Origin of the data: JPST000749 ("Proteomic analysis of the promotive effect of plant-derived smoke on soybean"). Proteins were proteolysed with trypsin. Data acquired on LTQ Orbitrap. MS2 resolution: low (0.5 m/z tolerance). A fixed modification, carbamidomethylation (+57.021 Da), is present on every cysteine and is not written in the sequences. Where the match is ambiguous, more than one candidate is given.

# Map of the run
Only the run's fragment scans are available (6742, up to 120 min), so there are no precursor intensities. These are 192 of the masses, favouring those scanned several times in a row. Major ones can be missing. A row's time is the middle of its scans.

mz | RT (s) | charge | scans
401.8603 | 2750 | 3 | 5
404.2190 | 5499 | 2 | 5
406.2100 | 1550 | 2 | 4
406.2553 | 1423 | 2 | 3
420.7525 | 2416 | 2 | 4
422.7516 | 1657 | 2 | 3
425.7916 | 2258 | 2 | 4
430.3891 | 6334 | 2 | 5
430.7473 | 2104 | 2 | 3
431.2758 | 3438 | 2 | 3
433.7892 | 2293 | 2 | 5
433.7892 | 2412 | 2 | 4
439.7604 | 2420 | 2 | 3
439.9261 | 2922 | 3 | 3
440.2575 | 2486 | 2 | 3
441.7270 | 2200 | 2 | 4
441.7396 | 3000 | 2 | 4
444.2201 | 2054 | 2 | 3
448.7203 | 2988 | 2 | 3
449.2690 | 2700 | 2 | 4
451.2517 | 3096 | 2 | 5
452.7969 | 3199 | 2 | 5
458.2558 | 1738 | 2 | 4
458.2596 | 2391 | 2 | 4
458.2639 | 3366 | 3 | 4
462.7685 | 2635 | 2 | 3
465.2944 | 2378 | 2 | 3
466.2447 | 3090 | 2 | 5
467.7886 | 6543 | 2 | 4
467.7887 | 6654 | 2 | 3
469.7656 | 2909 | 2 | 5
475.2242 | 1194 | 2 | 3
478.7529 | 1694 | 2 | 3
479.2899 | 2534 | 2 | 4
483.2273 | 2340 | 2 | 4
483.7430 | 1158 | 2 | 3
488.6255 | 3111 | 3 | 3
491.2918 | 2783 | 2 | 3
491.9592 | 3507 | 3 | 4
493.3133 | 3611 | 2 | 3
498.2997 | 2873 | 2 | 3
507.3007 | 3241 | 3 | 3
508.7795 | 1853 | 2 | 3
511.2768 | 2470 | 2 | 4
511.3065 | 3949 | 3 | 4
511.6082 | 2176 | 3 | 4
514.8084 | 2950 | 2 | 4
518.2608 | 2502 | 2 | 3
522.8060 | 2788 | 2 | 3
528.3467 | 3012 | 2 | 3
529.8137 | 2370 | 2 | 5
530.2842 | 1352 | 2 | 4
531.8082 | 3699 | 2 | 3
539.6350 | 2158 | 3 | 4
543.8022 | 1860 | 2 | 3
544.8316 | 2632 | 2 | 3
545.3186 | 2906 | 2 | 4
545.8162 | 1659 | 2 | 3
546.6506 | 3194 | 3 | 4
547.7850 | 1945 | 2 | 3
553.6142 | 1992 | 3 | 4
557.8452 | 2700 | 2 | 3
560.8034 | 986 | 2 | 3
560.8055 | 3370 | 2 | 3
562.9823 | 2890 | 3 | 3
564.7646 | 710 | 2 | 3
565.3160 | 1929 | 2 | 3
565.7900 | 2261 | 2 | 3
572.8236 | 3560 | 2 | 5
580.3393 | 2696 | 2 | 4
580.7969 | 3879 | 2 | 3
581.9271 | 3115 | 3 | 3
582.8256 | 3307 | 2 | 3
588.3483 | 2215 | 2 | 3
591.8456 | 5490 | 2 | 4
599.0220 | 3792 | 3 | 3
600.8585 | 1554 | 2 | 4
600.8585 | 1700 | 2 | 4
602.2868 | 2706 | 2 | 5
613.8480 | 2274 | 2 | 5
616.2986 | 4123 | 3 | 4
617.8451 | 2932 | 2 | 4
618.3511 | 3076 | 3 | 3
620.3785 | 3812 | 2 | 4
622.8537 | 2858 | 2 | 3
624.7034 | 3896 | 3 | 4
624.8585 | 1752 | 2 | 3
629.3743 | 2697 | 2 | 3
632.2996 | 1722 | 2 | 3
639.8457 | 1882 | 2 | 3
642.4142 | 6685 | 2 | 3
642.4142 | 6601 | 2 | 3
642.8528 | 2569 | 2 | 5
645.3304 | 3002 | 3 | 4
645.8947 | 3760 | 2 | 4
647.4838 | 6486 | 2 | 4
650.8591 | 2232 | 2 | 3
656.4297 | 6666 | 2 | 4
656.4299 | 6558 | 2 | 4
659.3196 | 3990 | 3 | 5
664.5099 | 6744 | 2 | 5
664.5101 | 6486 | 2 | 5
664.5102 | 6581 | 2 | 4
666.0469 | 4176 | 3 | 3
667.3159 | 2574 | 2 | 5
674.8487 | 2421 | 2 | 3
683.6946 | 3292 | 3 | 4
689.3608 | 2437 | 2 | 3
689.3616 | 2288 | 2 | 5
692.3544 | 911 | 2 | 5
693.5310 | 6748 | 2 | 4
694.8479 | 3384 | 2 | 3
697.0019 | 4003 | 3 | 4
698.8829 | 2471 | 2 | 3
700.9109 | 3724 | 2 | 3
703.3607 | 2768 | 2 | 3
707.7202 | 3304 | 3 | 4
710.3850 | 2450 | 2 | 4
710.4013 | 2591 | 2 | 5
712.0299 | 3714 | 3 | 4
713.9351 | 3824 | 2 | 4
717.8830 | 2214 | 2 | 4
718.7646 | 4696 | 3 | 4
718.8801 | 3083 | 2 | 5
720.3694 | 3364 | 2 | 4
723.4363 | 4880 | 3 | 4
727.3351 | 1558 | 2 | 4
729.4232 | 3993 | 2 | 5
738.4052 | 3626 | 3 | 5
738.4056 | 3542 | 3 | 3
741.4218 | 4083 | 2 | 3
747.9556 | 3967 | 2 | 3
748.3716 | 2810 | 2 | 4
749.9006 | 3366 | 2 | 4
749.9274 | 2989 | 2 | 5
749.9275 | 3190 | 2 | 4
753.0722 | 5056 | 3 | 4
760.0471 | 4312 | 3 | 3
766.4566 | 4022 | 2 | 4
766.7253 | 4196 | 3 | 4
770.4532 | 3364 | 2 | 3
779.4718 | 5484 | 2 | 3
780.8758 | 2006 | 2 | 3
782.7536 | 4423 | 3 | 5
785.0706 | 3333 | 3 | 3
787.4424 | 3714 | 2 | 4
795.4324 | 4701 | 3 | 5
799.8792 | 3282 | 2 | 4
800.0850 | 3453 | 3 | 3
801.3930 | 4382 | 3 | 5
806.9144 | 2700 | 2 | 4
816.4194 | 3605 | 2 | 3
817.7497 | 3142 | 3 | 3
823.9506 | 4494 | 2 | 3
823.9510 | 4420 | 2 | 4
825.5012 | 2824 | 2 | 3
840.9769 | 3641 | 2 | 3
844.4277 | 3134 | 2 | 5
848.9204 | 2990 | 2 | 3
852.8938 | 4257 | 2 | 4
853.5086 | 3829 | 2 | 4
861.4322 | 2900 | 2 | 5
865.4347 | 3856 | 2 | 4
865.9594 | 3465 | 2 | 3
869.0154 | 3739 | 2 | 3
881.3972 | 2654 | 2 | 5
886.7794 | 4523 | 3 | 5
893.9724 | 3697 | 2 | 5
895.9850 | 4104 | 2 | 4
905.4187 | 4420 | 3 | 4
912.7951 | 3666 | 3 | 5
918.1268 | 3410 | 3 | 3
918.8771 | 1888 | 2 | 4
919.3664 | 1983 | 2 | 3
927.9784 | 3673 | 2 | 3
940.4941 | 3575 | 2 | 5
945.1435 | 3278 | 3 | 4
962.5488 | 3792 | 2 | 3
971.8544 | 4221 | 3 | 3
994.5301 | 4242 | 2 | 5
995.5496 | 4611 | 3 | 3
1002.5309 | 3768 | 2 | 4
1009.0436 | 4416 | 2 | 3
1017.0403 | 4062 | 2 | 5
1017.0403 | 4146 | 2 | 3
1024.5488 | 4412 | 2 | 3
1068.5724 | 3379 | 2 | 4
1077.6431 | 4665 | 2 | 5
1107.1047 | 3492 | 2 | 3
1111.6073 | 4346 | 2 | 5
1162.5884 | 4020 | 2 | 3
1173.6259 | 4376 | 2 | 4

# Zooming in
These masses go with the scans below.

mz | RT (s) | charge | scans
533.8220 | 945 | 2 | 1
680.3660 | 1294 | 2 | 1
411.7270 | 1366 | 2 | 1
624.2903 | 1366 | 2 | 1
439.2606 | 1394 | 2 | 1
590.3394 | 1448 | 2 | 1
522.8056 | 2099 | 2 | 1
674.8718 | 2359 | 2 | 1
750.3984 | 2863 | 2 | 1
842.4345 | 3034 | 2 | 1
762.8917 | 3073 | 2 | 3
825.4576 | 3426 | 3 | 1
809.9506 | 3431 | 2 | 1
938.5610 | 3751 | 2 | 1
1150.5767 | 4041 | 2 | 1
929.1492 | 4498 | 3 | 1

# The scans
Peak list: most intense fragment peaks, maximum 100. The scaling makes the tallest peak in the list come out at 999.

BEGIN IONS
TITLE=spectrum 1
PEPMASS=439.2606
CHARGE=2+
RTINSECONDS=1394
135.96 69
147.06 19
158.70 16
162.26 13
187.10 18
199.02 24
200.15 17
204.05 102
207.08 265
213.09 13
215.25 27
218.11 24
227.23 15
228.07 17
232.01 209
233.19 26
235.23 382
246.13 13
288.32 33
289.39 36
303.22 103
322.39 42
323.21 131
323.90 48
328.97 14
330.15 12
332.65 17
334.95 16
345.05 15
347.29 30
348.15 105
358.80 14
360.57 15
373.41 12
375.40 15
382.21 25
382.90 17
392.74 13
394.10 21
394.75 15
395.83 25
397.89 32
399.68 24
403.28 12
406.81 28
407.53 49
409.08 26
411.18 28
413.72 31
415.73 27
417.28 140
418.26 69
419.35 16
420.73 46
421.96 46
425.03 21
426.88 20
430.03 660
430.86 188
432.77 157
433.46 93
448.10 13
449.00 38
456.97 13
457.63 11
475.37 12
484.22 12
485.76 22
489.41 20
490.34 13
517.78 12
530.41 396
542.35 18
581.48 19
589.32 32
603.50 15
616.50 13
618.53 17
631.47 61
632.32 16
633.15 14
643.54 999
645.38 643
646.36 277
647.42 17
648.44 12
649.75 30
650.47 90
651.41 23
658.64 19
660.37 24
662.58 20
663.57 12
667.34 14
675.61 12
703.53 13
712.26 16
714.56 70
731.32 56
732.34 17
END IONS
Assignments:
ion	m/z
y3 +AAK	289.39
y4 +Q	417.28
y5 +I	530.41
y6 +I	643.54
y7 +A	714.56
b2 +YA	235.23
b3 +I	348.15
b5 +IQ	589.32
b6 +A	660.37
a2	207.08
precursor-18^2+	430.03
Proposed peptide: YAIIQAAK
Match confidence: 0.99

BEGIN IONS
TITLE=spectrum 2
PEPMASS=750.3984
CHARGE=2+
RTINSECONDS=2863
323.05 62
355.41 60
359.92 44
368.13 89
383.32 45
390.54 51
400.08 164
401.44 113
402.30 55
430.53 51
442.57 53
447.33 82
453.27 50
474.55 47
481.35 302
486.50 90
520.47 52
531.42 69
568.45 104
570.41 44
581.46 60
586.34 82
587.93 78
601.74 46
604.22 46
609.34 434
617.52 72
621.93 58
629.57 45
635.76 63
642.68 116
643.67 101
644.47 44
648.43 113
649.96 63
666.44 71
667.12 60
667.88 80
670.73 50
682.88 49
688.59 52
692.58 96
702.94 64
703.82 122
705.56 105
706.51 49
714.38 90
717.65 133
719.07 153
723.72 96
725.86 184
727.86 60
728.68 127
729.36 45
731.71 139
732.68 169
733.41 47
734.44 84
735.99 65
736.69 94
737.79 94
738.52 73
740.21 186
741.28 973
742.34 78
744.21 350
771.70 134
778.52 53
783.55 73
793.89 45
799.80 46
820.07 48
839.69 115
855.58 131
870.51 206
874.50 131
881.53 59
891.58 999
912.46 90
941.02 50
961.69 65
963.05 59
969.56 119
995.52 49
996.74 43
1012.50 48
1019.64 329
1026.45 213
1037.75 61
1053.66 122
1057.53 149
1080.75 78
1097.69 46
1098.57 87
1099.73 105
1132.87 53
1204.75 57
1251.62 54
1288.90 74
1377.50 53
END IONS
Assignments:
ion	m/z
y4	447.33
y8	891.58
y9 +Q	1019.64
b3 +GYF	368.13
b4 +I	481.35
b5 +Q	609.34
b9	1053.66
y8-17	874.50
a4	453.27
a5	581.46
precursor-18^2+	741.28
Proposed peptide: GYFIQPTVFSNVK
Match confidence: 0.50
Competing matches: GFYIQPTVFSNVK, 0.05; something else, 0.45

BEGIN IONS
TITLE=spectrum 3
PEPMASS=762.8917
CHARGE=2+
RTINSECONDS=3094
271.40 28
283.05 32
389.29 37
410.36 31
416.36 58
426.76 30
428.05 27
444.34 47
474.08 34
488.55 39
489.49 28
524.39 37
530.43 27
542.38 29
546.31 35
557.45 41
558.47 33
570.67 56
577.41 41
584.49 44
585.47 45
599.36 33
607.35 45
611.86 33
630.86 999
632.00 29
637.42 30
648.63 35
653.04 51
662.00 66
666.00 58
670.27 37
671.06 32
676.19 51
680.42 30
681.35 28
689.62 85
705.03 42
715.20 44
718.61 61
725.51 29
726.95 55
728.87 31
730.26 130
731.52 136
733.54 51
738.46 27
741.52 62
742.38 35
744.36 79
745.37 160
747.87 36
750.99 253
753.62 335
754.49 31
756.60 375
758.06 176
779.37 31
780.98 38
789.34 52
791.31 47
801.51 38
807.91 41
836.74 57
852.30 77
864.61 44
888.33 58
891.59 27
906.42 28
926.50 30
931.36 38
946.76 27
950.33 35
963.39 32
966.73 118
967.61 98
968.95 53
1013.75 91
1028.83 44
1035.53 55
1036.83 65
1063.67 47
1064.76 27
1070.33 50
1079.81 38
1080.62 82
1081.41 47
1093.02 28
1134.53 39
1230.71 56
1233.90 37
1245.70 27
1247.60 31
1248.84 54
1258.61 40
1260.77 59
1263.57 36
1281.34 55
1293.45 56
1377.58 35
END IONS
Assignments: no assignments
Proposed peptide: no reliable match

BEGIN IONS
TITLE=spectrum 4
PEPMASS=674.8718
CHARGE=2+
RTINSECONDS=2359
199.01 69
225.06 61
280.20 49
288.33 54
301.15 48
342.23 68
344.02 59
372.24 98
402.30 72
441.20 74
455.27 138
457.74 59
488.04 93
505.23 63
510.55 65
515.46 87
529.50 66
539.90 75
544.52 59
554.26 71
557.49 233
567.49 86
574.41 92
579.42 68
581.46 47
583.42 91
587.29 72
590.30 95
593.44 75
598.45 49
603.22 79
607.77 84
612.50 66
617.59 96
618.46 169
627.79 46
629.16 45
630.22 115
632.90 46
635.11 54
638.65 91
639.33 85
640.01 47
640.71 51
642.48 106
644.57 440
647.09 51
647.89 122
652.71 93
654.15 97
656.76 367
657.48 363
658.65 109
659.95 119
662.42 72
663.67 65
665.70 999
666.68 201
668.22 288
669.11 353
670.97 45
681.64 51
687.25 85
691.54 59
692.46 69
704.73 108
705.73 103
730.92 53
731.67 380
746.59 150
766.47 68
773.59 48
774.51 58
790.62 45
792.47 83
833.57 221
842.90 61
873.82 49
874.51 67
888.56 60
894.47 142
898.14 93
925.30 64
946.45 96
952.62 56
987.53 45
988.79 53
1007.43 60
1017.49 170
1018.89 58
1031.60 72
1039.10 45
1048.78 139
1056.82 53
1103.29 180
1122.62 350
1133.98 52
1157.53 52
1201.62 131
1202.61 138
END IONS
Assignments:
ion	m/z
y5	557.49
y6 +S	644.57
y7 +S	731.67
y8 +Y	894.47
y10 +DL	1122.62
b3 +IID	342.23
b4 +L	455.27
b5 +Y	618.46
b7 +SS	792.47
b11	1202.61
b7-18	774.51
a5	590.30
precursor-18^2+	665.70
Proposed peptide: IIDLYSSPDVVK
Match confidence: 0.99

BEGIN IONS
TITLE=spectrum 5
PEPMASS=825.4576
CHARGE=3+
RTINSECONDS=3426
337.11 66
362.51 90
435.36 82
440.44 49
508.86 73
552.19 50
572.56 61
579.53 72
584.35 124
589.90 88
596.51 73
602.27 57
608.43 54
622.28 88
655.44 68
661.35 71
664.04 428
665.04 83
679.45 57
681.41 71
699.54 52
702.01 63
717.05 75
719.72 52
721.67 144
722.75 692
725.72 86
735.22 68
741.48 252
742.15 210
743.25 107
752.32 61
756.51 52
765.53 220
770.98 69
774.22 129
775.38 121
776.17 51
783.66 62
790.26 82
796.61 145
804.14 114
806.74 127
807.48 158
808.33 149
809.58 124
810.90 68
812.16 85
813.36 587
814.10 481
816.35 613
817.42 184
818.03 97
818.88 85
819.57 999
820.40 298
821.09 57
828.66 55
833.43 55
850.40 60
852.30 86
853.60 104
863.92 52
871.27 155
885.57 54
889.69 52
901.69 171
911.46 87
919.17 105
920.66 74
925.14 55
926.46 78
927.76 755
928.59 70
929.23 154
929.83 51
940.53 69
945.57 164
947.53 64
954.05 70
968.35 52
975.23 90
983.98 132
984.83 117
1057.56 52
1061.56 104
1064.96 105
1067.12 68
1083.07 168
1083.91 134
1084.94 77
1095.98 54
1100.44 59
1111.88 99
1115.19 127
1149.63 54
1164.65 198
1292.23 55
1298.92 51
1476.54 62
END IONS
Assignments: no assignments
Proposed peptide: not identified

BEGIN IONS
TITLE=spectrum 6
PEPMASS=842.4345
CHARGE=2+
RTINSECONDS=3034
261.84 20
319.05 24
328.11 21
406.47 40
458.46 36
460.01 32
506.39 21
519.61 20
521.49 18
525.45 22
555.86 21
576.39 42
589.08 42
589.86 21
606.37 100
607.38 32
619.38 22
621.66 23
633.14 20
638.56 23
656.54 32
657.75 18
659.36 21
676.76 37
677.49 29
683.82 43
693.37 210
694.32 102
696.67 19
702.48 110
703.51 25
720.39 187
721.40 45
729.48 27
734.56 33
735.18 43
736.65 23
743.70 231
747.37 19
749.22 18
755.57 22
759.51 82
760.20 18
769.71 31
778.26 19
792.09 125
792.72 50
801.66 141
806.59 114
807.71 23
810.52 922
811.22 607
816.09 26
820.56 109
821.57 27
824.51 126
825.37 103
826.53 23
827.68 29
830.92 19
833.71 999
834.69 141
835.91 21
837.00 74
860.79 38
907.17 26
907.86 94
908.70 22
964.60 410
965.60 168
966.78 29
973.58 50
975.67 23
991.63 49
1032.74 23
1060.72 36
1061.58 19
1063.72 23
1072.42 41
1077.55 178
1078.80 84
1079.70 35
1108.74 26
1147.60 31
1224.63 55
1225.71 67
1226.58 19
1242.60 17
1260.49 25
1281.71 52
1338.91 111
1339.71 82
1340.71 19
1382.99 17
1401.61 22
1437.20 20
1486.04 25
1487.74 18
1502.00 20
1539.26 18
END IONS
Assignments:
ion	m/z
y4	406.47
y6 +SL	606.37
y7 +S	693.37
y8 +L	806.59
y9 +T	907.86
y10 +G	964.60
y11 +L	1077.55
y12 +F	1224.63
y13 +G	1281.71
y14 +G	1338.91
y15^2+ +M(+15.99)	743.70
y16^2+ +P	792.09
b7	720.39
b10 +GTL	991.63
b11 +S	1078.80
b3-18	328.11
b7-18	702.48
b8-18	759.51
b10-18	973.58
b12-18	1147.60
precursor-18^2+	833.71
y7 isotope	694.32
b7-18 isotope	703.51
b7 isotope	721.40
y8 isotope	807.71
y9 isotope	908.70
y10 isotope	965.60
b11 isotope	1079.70
Proposed peptide: TPM(+15.99)GGFLGTLSSLSATK
Match confidence: 0.99

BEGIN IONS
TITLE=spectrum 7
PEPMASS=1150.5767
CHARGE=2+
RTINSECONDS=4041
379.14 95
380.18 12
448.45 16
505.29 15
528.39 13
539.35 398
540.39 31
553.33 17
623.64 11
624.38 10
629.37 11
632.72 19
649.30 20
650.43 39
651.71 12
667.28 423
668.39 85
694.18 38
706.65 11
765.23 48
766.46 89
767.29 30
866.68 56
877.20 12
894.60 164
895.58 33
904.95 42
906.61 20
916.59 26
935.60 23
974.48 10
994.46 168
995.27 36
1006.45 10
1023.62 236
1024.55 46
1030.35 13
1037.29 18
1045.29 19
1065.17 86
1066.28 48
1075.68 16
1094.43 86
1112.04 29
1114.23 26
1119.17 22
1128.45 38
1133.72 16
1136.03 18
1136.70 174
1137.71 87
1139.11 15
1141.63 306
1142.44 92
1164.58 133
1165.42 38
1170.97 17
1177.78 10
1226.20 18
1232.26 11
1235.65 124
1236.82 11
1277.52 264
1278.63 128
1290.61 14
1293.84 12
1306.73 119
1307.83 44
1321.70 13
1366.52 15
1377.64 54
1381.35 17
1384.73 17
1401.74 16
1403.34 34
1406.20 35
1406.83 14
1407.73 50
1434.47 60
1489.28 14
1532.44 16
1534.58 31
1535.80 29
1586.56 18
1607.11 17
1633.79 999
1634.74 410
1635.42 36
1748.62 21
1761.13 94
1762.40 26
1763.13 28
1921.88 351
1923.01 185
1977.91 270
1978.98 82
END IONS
Assignments:
ion	m/z
y3 +FGR	379.14
y4 +C	539.35
y5 +Q	667.28
y6 +V	766.46
y7 +Q	894.60
y8 +E	1023.62
y9 +I	1136.70
y10 +V	1235.65
y11 +A	1306.73
y12 +A	1377.64
y22^2+	1094.43
b8	694.18
b9 +A	765.23
b12 +TGA	994.46
b14 +AV	1164.58
b15 +I	1277.52
b17 +EQ	1534.58
b18 +V	1633.79
b20 +QC	1921.88
y5-17	650.43
precursor-18^2+	1141.63
y3 isotope	380.18
y4 isotope	540.39
y5 isotope	668.39
y6 isotope	767.29
y7 isotope	895.58
b12 isotope	995.27
y8 isotope	1024.55
y9 isotope	1137.71
b14 isotope	1165.42
y10 isotope	1236.82
b15 isotope	1278.63
y11 isotope	1307.83
b18 isotope	1634.74
b20 isotope	1923.01
Proposed peptide: (+42.01)-AQPAAAAAATGAAVIEQVQCFGR
Match confidence: 0.99

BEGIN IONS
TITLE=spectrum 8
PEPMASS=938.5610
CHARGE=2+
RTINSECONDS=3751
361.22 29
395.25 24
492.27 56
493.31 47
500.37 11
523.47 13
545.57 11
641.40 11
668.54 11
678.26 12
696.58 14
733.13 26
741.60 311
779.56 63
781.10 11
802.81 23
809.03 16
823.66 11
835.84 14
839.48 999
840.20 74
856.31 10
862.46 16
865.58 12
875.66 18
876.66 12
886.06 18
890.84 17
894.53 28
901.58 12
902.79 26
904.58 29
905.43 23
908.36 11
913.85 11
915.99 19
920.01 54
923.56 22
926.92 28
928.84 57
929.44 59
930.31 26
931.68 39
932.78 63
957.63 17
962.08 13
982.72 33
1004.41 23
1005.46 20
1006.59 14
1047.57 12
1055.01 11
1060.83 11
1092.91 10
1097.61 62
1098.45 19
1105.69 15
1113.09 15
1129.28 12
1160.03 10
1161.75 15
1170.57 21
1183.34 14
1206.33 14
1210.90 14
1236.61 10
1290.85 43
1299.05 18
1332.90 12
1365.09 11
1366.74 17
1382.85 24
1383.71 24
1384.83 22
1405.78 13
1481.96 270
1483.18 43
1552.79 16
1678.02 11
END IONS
Assignments:
ion	m/z
y10	982.72
y11 +D	1097.61
y15	1481.96
y15^2+	741.60
y17^2+ +PV	839.48
b4	395.25
b8	779.56
b9 +D	894.53
y11 isotope	1098.45
Proposed peptide: VVPVPSSIDPAVAASIILK
Match confidence: 0.90

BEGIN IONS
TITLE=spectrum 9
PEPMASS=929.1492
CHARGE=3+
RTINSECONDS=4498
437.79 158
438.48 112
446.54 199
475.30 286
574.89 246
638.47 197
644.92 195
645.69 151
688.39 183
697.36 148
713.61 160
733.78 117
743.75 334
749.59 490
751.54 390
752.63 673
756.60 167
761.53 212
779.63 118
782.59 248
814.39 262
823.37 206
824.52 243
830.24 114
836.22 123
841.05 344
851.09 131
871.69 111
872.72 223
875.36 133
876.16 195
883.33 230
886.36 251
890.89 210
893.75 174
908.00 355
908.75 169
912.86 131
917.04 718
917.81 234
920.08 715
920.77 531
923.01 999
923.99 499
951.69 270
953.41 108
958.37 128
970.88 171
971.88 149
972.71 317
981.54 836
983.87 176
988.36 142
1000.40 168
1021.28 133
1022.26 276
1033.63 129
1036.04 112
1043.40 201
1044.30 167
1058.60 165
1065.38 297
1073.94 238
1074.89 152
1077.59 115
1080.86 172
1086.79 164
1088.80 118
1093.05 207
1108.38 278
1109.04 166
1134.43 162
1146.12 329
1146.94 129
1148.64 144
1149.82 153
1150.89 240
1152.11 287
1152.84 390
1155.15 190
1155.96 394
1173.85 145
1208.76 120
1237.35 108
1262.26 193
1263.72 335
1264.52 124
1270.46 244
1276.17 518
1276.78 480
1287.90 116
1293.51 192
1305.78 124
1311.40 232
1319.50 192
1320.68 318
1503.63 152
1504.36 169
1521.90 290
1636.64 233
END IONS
Assignments:
ion	m/z
y4	475.30
y5 +Y	638.47
y6 +W	824.52
y9 +PNL	1148.64
y10 +D	1263.72
y12^2+ +SF	749.59
y20^2+	1146.12
b13	1287.90
b15 +SF	1521.90
b15^2+	761.53
b21^2+	1155.96
b23^2+ +QI	1276.17
b15-18^2+	752.63
y18^2+ or y8-18	1033.63
precursor-18^3+	923.01
y10 isotope	1264.52
Proposed peptide: SATSFPQVILTAASFDPNLWYQISK selected as M+1
Match confidence: 0.80
Competing matches: something else, 0.20

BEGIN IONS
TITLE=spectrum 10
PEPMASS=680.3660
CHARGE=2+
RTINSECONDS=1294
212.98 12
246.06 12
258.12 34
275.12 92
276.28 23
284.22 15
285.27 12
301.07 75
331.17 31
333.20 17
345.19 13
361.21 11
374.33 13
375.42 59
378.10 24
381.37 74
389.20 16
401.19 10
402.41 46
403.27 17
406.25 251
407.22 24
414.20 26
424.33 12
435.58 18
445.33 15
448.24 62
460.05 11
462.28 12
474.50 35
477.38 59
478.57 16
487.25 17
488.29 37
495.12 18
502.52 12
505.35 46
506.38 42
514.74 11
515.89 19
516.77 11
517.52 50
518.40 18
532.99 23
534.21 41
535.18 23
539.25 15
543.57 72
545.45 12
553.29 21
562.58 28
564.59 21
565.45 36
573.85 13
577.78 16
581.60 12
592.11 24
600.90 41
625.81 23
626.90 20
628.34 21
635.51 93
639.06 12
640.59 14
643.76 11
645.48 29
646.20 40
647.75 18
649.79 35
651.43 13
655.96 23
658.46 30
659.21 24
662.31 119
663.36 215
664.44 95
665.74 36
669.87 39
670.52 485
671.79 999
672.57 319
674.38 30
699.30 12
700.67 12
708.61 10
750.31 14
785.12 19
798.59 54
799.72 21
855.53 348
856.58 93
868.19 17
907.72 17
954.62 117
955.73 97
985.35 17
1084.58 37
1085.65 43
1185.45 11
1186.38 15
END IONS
Assignments:
ion	m/z
y3 +VTR	375.42
y4 +V	474.50
y6 +PV	670.52
y7 +K	798.59
y8 +G	855.53
y9 +V	954.62
y10 +M	1085.65
b2 +CN	275.12
b3 +M	406.25
b4 +V	505.35
b10	1084.58
b2-17	258.12
b4-17	488.29
a3	378.10
a4	477.38
a6	662.31
precursor-18^2+	671.79
b3 isotope	407.22
y7 isotope	799.72
y8 isotope	856.58
Proposed peptide: CNMVGKPVVVTR
Match confidence: 0.99

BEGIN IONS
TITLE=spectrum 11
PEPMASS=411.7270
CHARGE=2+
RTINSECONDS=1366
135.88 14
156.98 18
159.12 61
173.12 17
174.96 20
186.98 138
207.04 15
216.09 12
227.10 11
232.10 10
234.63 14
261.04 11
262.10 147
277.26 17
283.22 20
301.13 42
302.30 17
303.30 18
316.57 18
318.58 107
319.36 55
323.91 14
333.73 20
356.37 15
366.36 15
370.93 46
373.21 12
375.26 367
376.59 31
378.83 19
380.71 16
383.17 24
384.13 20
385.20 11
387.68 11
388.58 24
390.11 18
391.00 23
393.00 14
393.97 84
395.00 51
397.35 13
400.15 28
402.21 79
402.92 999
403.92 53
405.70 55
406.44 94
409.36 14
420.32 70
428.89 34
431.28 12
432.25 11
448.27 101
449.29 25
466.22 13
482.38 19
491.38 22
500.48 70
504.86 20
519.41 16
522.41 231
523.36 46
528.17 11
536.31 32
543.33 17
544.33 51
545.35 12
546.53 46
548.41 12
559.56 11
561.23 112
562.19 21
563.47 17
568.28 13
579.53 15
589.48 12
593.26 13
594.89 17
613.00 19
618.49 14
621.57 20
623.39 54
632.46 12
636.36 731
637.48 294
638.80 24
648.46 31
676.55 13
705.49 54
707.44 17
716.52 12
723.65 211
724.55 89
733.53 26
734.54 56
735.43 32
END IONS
Assignments:
ion	m/z
y2 +SR	262.10
y3 +L	375.26
y4 +F	522.41
y5 +N	636.36
y5^2+	318.58
y6 +S	723.65
b2 +VS	186.98
b3 +N	301.13
b4 +F	448.27
b5 +L	561.23
b6 +S	648.46
y6-18	705.49
b5-17	544.33
a2	159.12
precursor-18^2+	402.92
b4 isotope	449.29
y4 isotope	523.36
b5-17 isotope	545.35
b5 isotope	562.19
y5 isotope	637.48
y6 isotope	724.55
Proposed peptide: VSNFLSR
Match confidence: 0.99

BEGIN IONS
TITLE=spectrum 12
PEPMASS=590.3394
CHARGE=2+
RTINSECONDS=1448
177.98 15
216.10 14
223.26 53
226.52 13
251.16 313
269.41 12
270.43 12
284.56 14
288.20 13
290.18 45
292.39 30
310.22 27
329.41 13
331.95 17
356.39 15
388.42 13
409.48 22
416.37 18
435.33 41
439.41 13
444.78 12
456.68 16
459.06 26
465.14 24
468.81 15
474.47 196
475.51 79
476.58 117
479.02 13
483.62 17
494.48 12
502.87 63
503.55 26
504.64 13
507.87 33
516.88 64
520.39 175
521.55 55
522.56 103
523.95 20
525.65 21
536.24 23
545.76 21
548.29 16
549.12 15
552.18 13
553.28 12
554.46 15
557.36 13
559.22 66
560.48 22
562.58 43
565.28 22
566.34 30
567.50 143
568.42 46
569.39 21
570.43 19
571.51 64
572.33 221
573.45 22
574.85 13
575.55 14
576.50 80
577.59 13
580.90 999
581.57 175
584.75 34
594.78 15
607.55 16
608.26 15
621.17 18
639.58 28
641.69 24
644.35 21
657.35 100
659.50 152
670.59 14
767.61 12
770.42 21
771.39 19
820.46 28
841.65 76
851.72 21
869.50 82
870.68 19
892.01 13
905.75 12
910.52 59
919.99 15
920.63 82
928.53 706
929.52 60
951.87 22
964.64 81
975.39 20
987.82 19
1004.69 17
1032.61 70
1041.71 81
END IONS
Assignments:
ion	m/z
y4	520.39
y5 +H	657.35
y6 +L	770.42
y8 +SA	928.53
y9 +L	1041.71
b2 +HL	251.16
b5 +SAL	522.56
b6 +H	659.50
b8 +PI	869.50
b9 +Y	1032.61
y8-18	910.52
a2	223.26
precursor-18^2+	580.90
b8 isotope	870.68
y8 isotope	929.52
Proposed peptide: HLSALHPIYK selected as M+1
Match confidence: 0.99

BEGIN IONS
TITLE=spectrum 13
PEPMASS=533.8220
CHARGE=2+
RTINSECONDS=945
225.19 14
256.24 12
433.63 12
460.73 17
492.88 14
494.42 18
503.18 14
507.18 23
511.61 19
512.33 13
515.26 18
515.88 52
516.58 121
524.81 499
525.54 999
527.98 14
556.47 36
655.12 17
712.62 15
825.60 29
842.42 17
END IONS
Assignments:
ion	m/z
y6	556.47
y8 +LR	825.60
precursor-18^2+	524.81
Proposed peptide: QLLRPGTGPK
Match confidence: 0.80
Competing matches: something else, 0.20

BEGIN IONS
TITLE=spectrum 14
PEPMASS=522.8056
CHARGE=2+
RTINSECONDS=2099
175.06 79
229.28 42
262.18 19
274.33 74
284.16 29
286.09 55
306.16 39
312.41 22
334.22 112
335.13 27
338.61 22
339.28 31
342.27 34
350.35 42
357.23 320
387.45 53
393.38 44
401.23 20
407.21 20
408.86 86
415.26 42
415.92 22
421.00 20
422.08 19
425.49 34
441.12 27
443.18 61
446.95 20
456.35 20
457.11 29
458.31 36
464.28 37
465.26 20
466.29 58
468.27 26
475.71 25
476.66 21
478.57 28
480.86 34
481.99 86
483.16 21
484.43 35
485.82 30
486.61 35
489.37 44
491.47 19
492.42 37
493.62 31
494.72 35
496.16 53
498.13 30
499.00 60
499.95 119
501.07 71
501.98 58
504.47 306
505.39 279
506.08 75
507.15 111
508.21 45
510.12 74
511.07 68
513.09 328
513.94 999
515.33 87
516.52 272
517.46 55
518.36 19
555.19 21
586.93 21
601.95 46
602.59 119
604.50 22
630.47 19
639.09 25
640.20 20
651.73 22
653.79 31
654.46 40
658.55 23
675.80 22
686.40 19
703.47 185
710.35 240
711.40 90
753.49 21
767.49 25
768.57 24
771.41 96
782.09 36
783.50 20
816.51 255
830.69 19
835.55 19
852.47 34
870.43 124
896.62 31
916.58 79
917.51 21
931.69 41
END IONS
Assignments:
ion	m/z
y1 +R	175.06
y2 +V	274.33
y4 +QI	515.33
y5 +S	602.59
y6 +T	703.47
y7 +L	816.51
y7^2+	408.86
b3 +IDL	342.27
b4 +T	443.18
b7 +SQI	771.41
b8 +V	870.43
b7-18	753.49
b8-18	852.47
precursor-18^2+	513.94
Proposed peptide: IDLTSQIVR
Match confidence: 0.99

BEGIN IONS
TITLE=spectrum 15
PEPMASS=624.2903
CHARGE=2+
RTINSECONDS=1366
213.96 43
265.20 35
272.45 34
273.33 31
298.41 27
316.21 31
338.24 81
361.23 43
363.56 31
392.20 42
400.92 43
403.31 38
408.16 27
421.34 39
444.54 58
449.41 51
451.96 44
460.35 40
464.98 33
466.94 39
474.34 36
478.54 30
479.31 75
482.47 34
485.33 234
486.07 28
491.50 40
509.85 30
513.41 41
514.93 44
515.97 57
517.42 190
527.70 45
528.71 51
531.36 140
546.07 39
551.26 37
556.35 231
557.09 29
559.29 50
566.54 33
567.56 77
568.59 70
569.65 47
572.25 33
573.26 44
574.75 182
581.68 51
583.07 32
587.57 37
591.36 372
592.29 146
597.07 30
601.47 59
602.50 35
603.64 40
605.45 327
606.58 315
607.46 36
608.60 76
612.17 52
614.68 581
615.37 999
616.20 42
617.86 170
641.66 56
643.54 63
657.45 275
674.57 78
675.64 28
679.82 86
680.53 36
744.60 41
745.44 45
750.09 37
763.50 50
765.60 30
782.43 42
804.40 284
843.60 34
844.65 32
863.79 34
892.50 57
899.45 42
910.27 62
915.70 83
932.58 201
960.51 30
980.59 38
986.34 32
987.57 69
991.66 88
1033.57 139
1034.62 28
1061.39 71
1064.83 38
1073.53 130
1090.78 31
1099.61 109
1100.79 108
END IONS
Assignments:
ion	m/z
y2 +YR	338.24
y3 +M(+15.99)	485.33
y4 +A	556.35
y5 +T	657.45
y6 +F	804.40
y7 +Q	932.58
y8^2+ +E	531.36
y9^2+ +S	574.75
b3 +VSE	316.21
b5 +QF	591.36
b7 +TA	763.50
b9 +M(+15.99)Y	1073.53
b7-18	745.44
b8-18	892.50
precursor-18^2+	615.37
b5 isotope	592.29
Proposed peptide: VSEQFTAM(+15.99)YR
Match confidence: 0.99

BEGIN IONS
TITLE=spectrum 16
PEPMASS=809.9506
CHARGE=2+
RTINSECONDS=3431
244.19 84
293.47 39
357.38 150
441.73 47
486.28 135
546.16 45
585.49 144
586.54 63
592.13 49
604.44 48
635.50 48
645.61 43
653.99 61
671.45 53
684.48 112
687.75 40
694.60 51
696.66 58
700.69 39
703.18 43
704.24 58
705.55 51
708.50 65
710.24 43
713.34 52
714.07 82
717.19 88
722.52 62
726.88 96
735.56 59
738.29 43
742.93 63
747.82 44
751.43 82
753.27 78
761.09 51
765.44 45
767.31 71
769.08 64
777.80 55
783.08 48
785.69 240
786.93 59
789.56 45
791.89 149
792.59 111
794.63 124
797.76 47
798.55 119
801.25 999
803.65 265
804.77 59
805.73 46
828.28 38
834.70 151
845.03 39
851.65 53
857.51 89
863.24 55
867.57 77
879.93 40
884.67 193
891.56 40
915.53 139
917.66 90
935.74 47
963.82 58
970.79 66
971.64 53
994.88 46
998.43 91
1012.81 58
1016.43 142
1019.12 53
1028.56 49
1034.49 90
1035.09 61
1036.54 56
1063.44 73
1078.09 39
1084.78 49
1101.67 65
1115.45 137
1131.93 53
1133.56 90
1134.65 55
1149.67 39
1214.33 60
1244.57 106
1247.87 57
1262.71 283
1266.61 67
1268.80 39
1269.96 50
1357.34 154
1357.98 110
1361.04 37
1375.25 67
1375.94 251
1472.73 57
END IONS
Assignments:
ion	m/z
y2 +PK	244.19
y3 +I	357.38
y4 +E	486.28
y5 +V	585.49
y6 +V	684.48
y7 +T	785.69
y8 +V	884.67
y10 +SL	1084.78
y11 +Y	1247.87
y12 +L	1361.04
b6	735.56
b7 +V	834.70
b8 +T	935.74
b9 +V	1034.49
b10 +V	1133.56
b11 +E	1262.71
b12 +I	1375.94
y8-17	867.57
b5-18	604.44
b8-18	917.66
b12-18	1357.98
precursor-18^2+	801.25
y5 isotope	586.54
b10 isotope	1134.65
Proposed peptide: EELYSLVTVVEIPK
Match confidence: 0.99

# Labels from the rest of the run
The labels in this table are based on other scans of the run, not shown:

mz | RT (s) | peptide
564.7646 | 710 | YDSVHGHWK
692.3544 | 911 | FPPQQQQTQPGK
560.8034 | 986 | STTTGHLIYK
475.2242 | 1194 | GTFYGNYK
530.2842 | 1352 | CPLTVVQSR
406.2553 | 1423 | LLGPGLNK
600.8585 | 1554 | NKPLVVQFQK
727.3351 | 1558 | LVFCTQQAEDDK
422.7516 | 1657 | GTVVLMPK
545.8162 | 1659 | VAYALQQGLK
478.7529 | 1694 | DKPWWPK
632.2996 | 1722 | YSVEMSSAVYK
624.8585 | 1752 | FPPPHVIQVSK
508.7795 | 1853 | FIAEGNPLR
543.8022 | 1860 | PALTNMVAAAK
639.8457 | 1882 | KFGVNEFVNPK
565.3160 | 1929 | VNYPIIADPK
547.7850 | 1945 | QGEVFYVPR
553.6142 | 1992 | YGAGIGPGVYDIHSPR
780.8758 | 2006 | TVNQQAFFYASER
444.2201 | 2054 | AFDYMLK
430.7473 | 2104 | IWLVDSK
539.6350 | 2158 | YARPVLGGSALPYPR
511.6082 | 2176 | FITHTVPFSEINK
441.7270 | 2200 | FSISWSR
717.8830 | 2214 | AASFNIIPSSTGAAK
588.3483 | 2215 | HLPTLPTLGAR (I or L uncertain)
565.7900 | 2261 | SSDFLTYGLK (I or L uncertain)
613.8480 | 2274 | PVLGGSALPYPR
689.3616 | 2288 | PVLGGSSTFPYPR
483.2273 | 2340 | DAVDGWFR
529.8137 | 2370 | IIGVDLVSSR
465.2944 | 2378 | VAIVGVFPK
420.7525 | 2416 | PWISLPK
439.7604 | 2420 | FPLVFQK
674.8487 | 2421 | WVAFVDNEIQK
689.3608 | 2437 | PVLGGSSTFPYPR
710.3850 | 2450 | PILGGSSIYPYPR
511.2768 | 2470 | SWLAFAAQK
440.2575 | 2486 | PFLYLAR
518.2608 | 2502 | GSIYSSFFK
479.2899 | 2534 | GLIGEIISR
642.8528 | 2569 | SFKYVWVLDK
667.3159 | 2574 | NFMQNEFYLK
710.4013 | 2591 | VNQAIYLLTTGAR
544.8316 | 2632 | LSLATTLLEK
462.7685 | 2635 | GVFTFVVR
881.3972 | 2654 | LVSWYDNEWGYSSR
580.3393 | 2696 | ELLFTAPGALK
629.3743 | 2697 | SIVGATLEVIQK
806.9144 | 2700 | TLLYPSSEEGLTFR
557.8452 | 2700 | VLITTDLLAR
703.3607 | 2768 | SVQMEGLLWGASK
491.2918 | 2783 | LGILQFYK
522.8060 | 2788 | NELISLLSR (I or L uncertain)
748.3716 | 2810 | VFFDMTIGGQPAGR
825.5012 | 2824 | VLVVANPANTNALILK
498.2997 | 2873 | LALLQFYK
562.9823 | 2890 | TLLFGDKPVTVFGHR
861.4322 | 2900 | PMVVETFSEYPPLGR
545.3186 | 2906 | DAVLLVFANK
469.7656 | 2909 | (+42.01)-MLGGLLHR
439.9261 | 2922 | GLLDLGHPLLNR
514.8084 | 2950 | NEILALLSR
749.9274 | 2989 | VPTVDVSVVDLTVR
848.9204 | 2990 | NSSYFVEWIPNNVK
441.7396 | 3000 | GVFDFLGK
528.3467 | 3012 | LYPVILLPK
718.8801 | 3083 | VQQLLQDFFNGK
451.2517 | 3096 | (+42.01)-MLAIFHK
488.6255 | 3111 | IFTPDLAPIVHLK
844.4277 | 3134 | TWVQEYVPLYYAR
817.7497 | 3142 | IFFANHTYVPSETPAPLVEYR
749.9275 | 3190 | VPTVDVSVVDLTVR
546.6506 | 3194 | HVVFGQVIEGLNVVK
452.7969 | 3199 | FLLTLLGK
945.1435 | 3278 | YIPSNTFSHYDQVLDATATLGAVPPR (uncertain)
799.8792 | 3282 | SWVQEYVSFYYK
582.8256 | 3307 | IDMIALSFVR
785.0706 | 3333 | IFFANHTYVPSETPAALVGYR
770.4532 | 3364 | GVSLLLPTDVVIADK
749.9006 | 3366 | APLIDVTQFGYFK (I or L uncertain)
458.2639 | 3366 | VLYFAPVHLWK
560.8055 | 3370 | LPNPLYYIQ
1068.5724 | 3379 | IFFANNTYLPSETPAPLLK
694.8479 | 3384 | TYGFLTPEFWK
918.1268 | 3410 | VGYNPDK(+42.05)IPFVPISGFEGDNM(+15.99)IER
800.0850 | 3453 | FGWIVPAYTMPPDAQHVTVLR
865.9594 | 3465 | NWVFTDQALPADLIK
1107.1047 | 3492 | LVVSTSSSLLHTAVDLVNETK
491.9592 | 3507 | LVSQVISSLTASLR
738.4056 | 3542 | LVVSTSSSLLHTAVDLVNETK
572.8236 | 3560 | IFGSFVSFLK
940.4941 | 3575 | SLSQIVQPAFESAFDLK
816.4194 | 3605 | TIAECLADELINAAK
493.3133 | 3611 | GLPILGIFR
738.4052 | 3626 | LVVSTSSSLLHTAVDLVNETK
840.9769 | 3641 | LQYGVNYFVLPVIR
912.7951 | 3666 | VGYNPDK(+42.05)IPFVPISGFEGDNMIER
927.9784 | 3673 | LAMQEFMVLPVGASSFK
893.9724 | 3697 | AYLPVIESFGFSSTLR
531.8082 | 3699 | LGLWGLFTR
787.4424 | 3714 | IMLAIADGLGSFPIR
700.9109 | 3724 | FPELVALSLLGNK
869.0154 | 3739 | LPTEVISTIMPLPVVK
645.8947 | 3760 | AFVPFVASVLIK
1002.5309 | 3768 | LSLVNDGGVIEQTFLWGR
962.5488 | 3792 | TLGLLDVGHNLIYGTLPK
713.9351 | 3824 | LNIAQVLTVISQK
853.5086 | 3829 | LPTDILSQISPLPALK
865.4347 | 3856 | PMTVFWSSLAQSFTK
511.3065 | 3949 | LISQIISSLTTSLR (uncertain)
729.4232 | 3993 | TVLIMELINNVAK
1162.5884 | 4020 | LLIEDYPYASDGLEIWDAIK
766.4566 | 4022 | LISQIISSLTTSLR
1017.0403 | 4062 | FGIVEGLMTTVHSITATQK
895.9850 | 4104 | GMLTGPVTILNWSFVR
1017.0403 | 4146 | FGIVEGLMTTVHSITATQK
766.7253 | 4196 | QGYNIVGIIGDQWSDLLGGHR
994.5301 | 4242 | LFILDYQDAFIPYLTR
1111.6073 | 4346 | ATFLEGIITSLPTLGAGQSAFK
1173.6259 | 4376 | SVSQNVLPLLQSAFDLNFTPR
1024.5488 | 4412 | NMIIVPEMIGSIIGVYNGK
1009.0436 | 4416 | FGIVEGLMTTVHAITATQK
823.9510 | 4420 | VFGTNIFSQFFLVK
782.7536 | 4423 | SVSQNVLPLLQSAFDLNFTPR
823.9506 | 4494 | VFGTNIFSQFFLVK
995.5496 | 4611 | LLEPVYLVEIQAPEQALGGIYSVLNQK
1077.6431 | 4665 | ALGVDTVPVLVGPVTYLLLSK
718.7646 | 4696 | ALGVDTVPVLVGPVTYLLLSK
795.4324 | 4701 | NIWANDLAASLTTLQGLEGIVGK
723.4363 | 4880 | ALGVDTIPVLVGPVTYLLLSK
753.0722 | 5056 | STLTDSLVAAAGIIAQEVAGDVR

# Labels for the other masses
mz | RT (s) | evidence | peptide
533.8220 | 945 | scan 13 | QLLRPGTGPK (uncertain)
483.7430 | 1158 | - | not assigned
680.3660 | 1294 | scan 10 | CNMVGKPVVVTR
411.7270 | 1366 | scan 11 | VSNFLSR
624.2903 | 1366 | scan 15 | VSEQFTAM(+15.99)YR
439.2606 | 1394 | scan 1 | YAIIQAAK
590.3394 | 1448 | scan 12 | HLSALHPIYK selected as M+1
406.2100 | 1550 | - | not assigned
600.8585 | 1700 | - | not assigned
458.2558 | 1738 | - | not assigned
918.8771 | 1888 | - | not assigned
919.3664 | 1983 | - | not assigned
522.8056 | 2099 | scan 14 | IDLTSQIVR
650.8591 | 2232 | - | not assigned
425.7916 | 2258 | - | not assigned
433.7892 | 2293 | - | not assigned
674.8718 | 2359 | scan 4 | IIDLYSSPDVVK
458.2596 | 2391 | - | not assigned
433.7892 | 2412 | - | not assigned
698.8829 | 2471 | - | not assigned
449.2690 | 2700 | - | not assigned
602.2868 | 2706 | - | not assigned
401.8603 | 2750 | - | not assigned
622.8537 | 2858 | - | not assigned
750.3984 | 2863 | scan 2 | GYFIQPTVFSNVK (uncertain)
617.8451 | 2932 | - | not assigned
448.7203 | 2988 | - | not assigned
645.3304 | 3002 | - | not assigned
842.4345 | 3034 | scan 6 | TPM(+15.99)GGFLGTLSSLSATK
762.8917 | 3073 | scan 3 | not assigned
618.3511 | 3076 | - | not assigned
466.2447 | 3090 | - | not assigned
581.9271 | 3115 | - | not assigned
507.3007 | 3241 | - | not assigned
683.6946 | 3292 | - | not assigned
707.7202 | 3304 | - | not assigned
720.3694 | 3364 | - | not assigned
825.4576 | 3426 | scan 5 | not assigned
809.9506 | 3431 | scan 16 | EELYSLVTVVEIPK
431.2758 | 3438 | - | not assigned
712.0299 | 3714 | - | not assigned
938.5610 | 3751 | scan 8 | VVPVPSSIDPAVAASIILK
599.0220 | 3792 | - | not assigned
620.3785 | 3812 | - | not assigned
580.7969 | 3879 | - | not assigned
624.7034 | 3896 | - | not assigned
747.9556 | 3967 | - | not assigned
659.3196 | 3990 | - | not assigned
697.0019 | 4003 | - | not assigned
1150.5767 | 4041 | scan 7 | (+42.01)-AQPAAAAAATGAAVIEQVQCFGR
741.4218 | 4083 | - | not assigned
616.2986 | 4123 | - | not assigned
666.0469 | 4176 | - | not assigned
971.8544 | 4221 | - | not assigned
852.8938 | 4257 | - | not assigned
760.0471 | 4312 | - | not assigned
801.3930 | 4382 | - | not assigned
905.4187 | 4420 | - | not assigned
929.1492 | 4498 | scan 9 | SATSFPQVILTAASFDPNLWYQISK selected as M+1 (uncertain)
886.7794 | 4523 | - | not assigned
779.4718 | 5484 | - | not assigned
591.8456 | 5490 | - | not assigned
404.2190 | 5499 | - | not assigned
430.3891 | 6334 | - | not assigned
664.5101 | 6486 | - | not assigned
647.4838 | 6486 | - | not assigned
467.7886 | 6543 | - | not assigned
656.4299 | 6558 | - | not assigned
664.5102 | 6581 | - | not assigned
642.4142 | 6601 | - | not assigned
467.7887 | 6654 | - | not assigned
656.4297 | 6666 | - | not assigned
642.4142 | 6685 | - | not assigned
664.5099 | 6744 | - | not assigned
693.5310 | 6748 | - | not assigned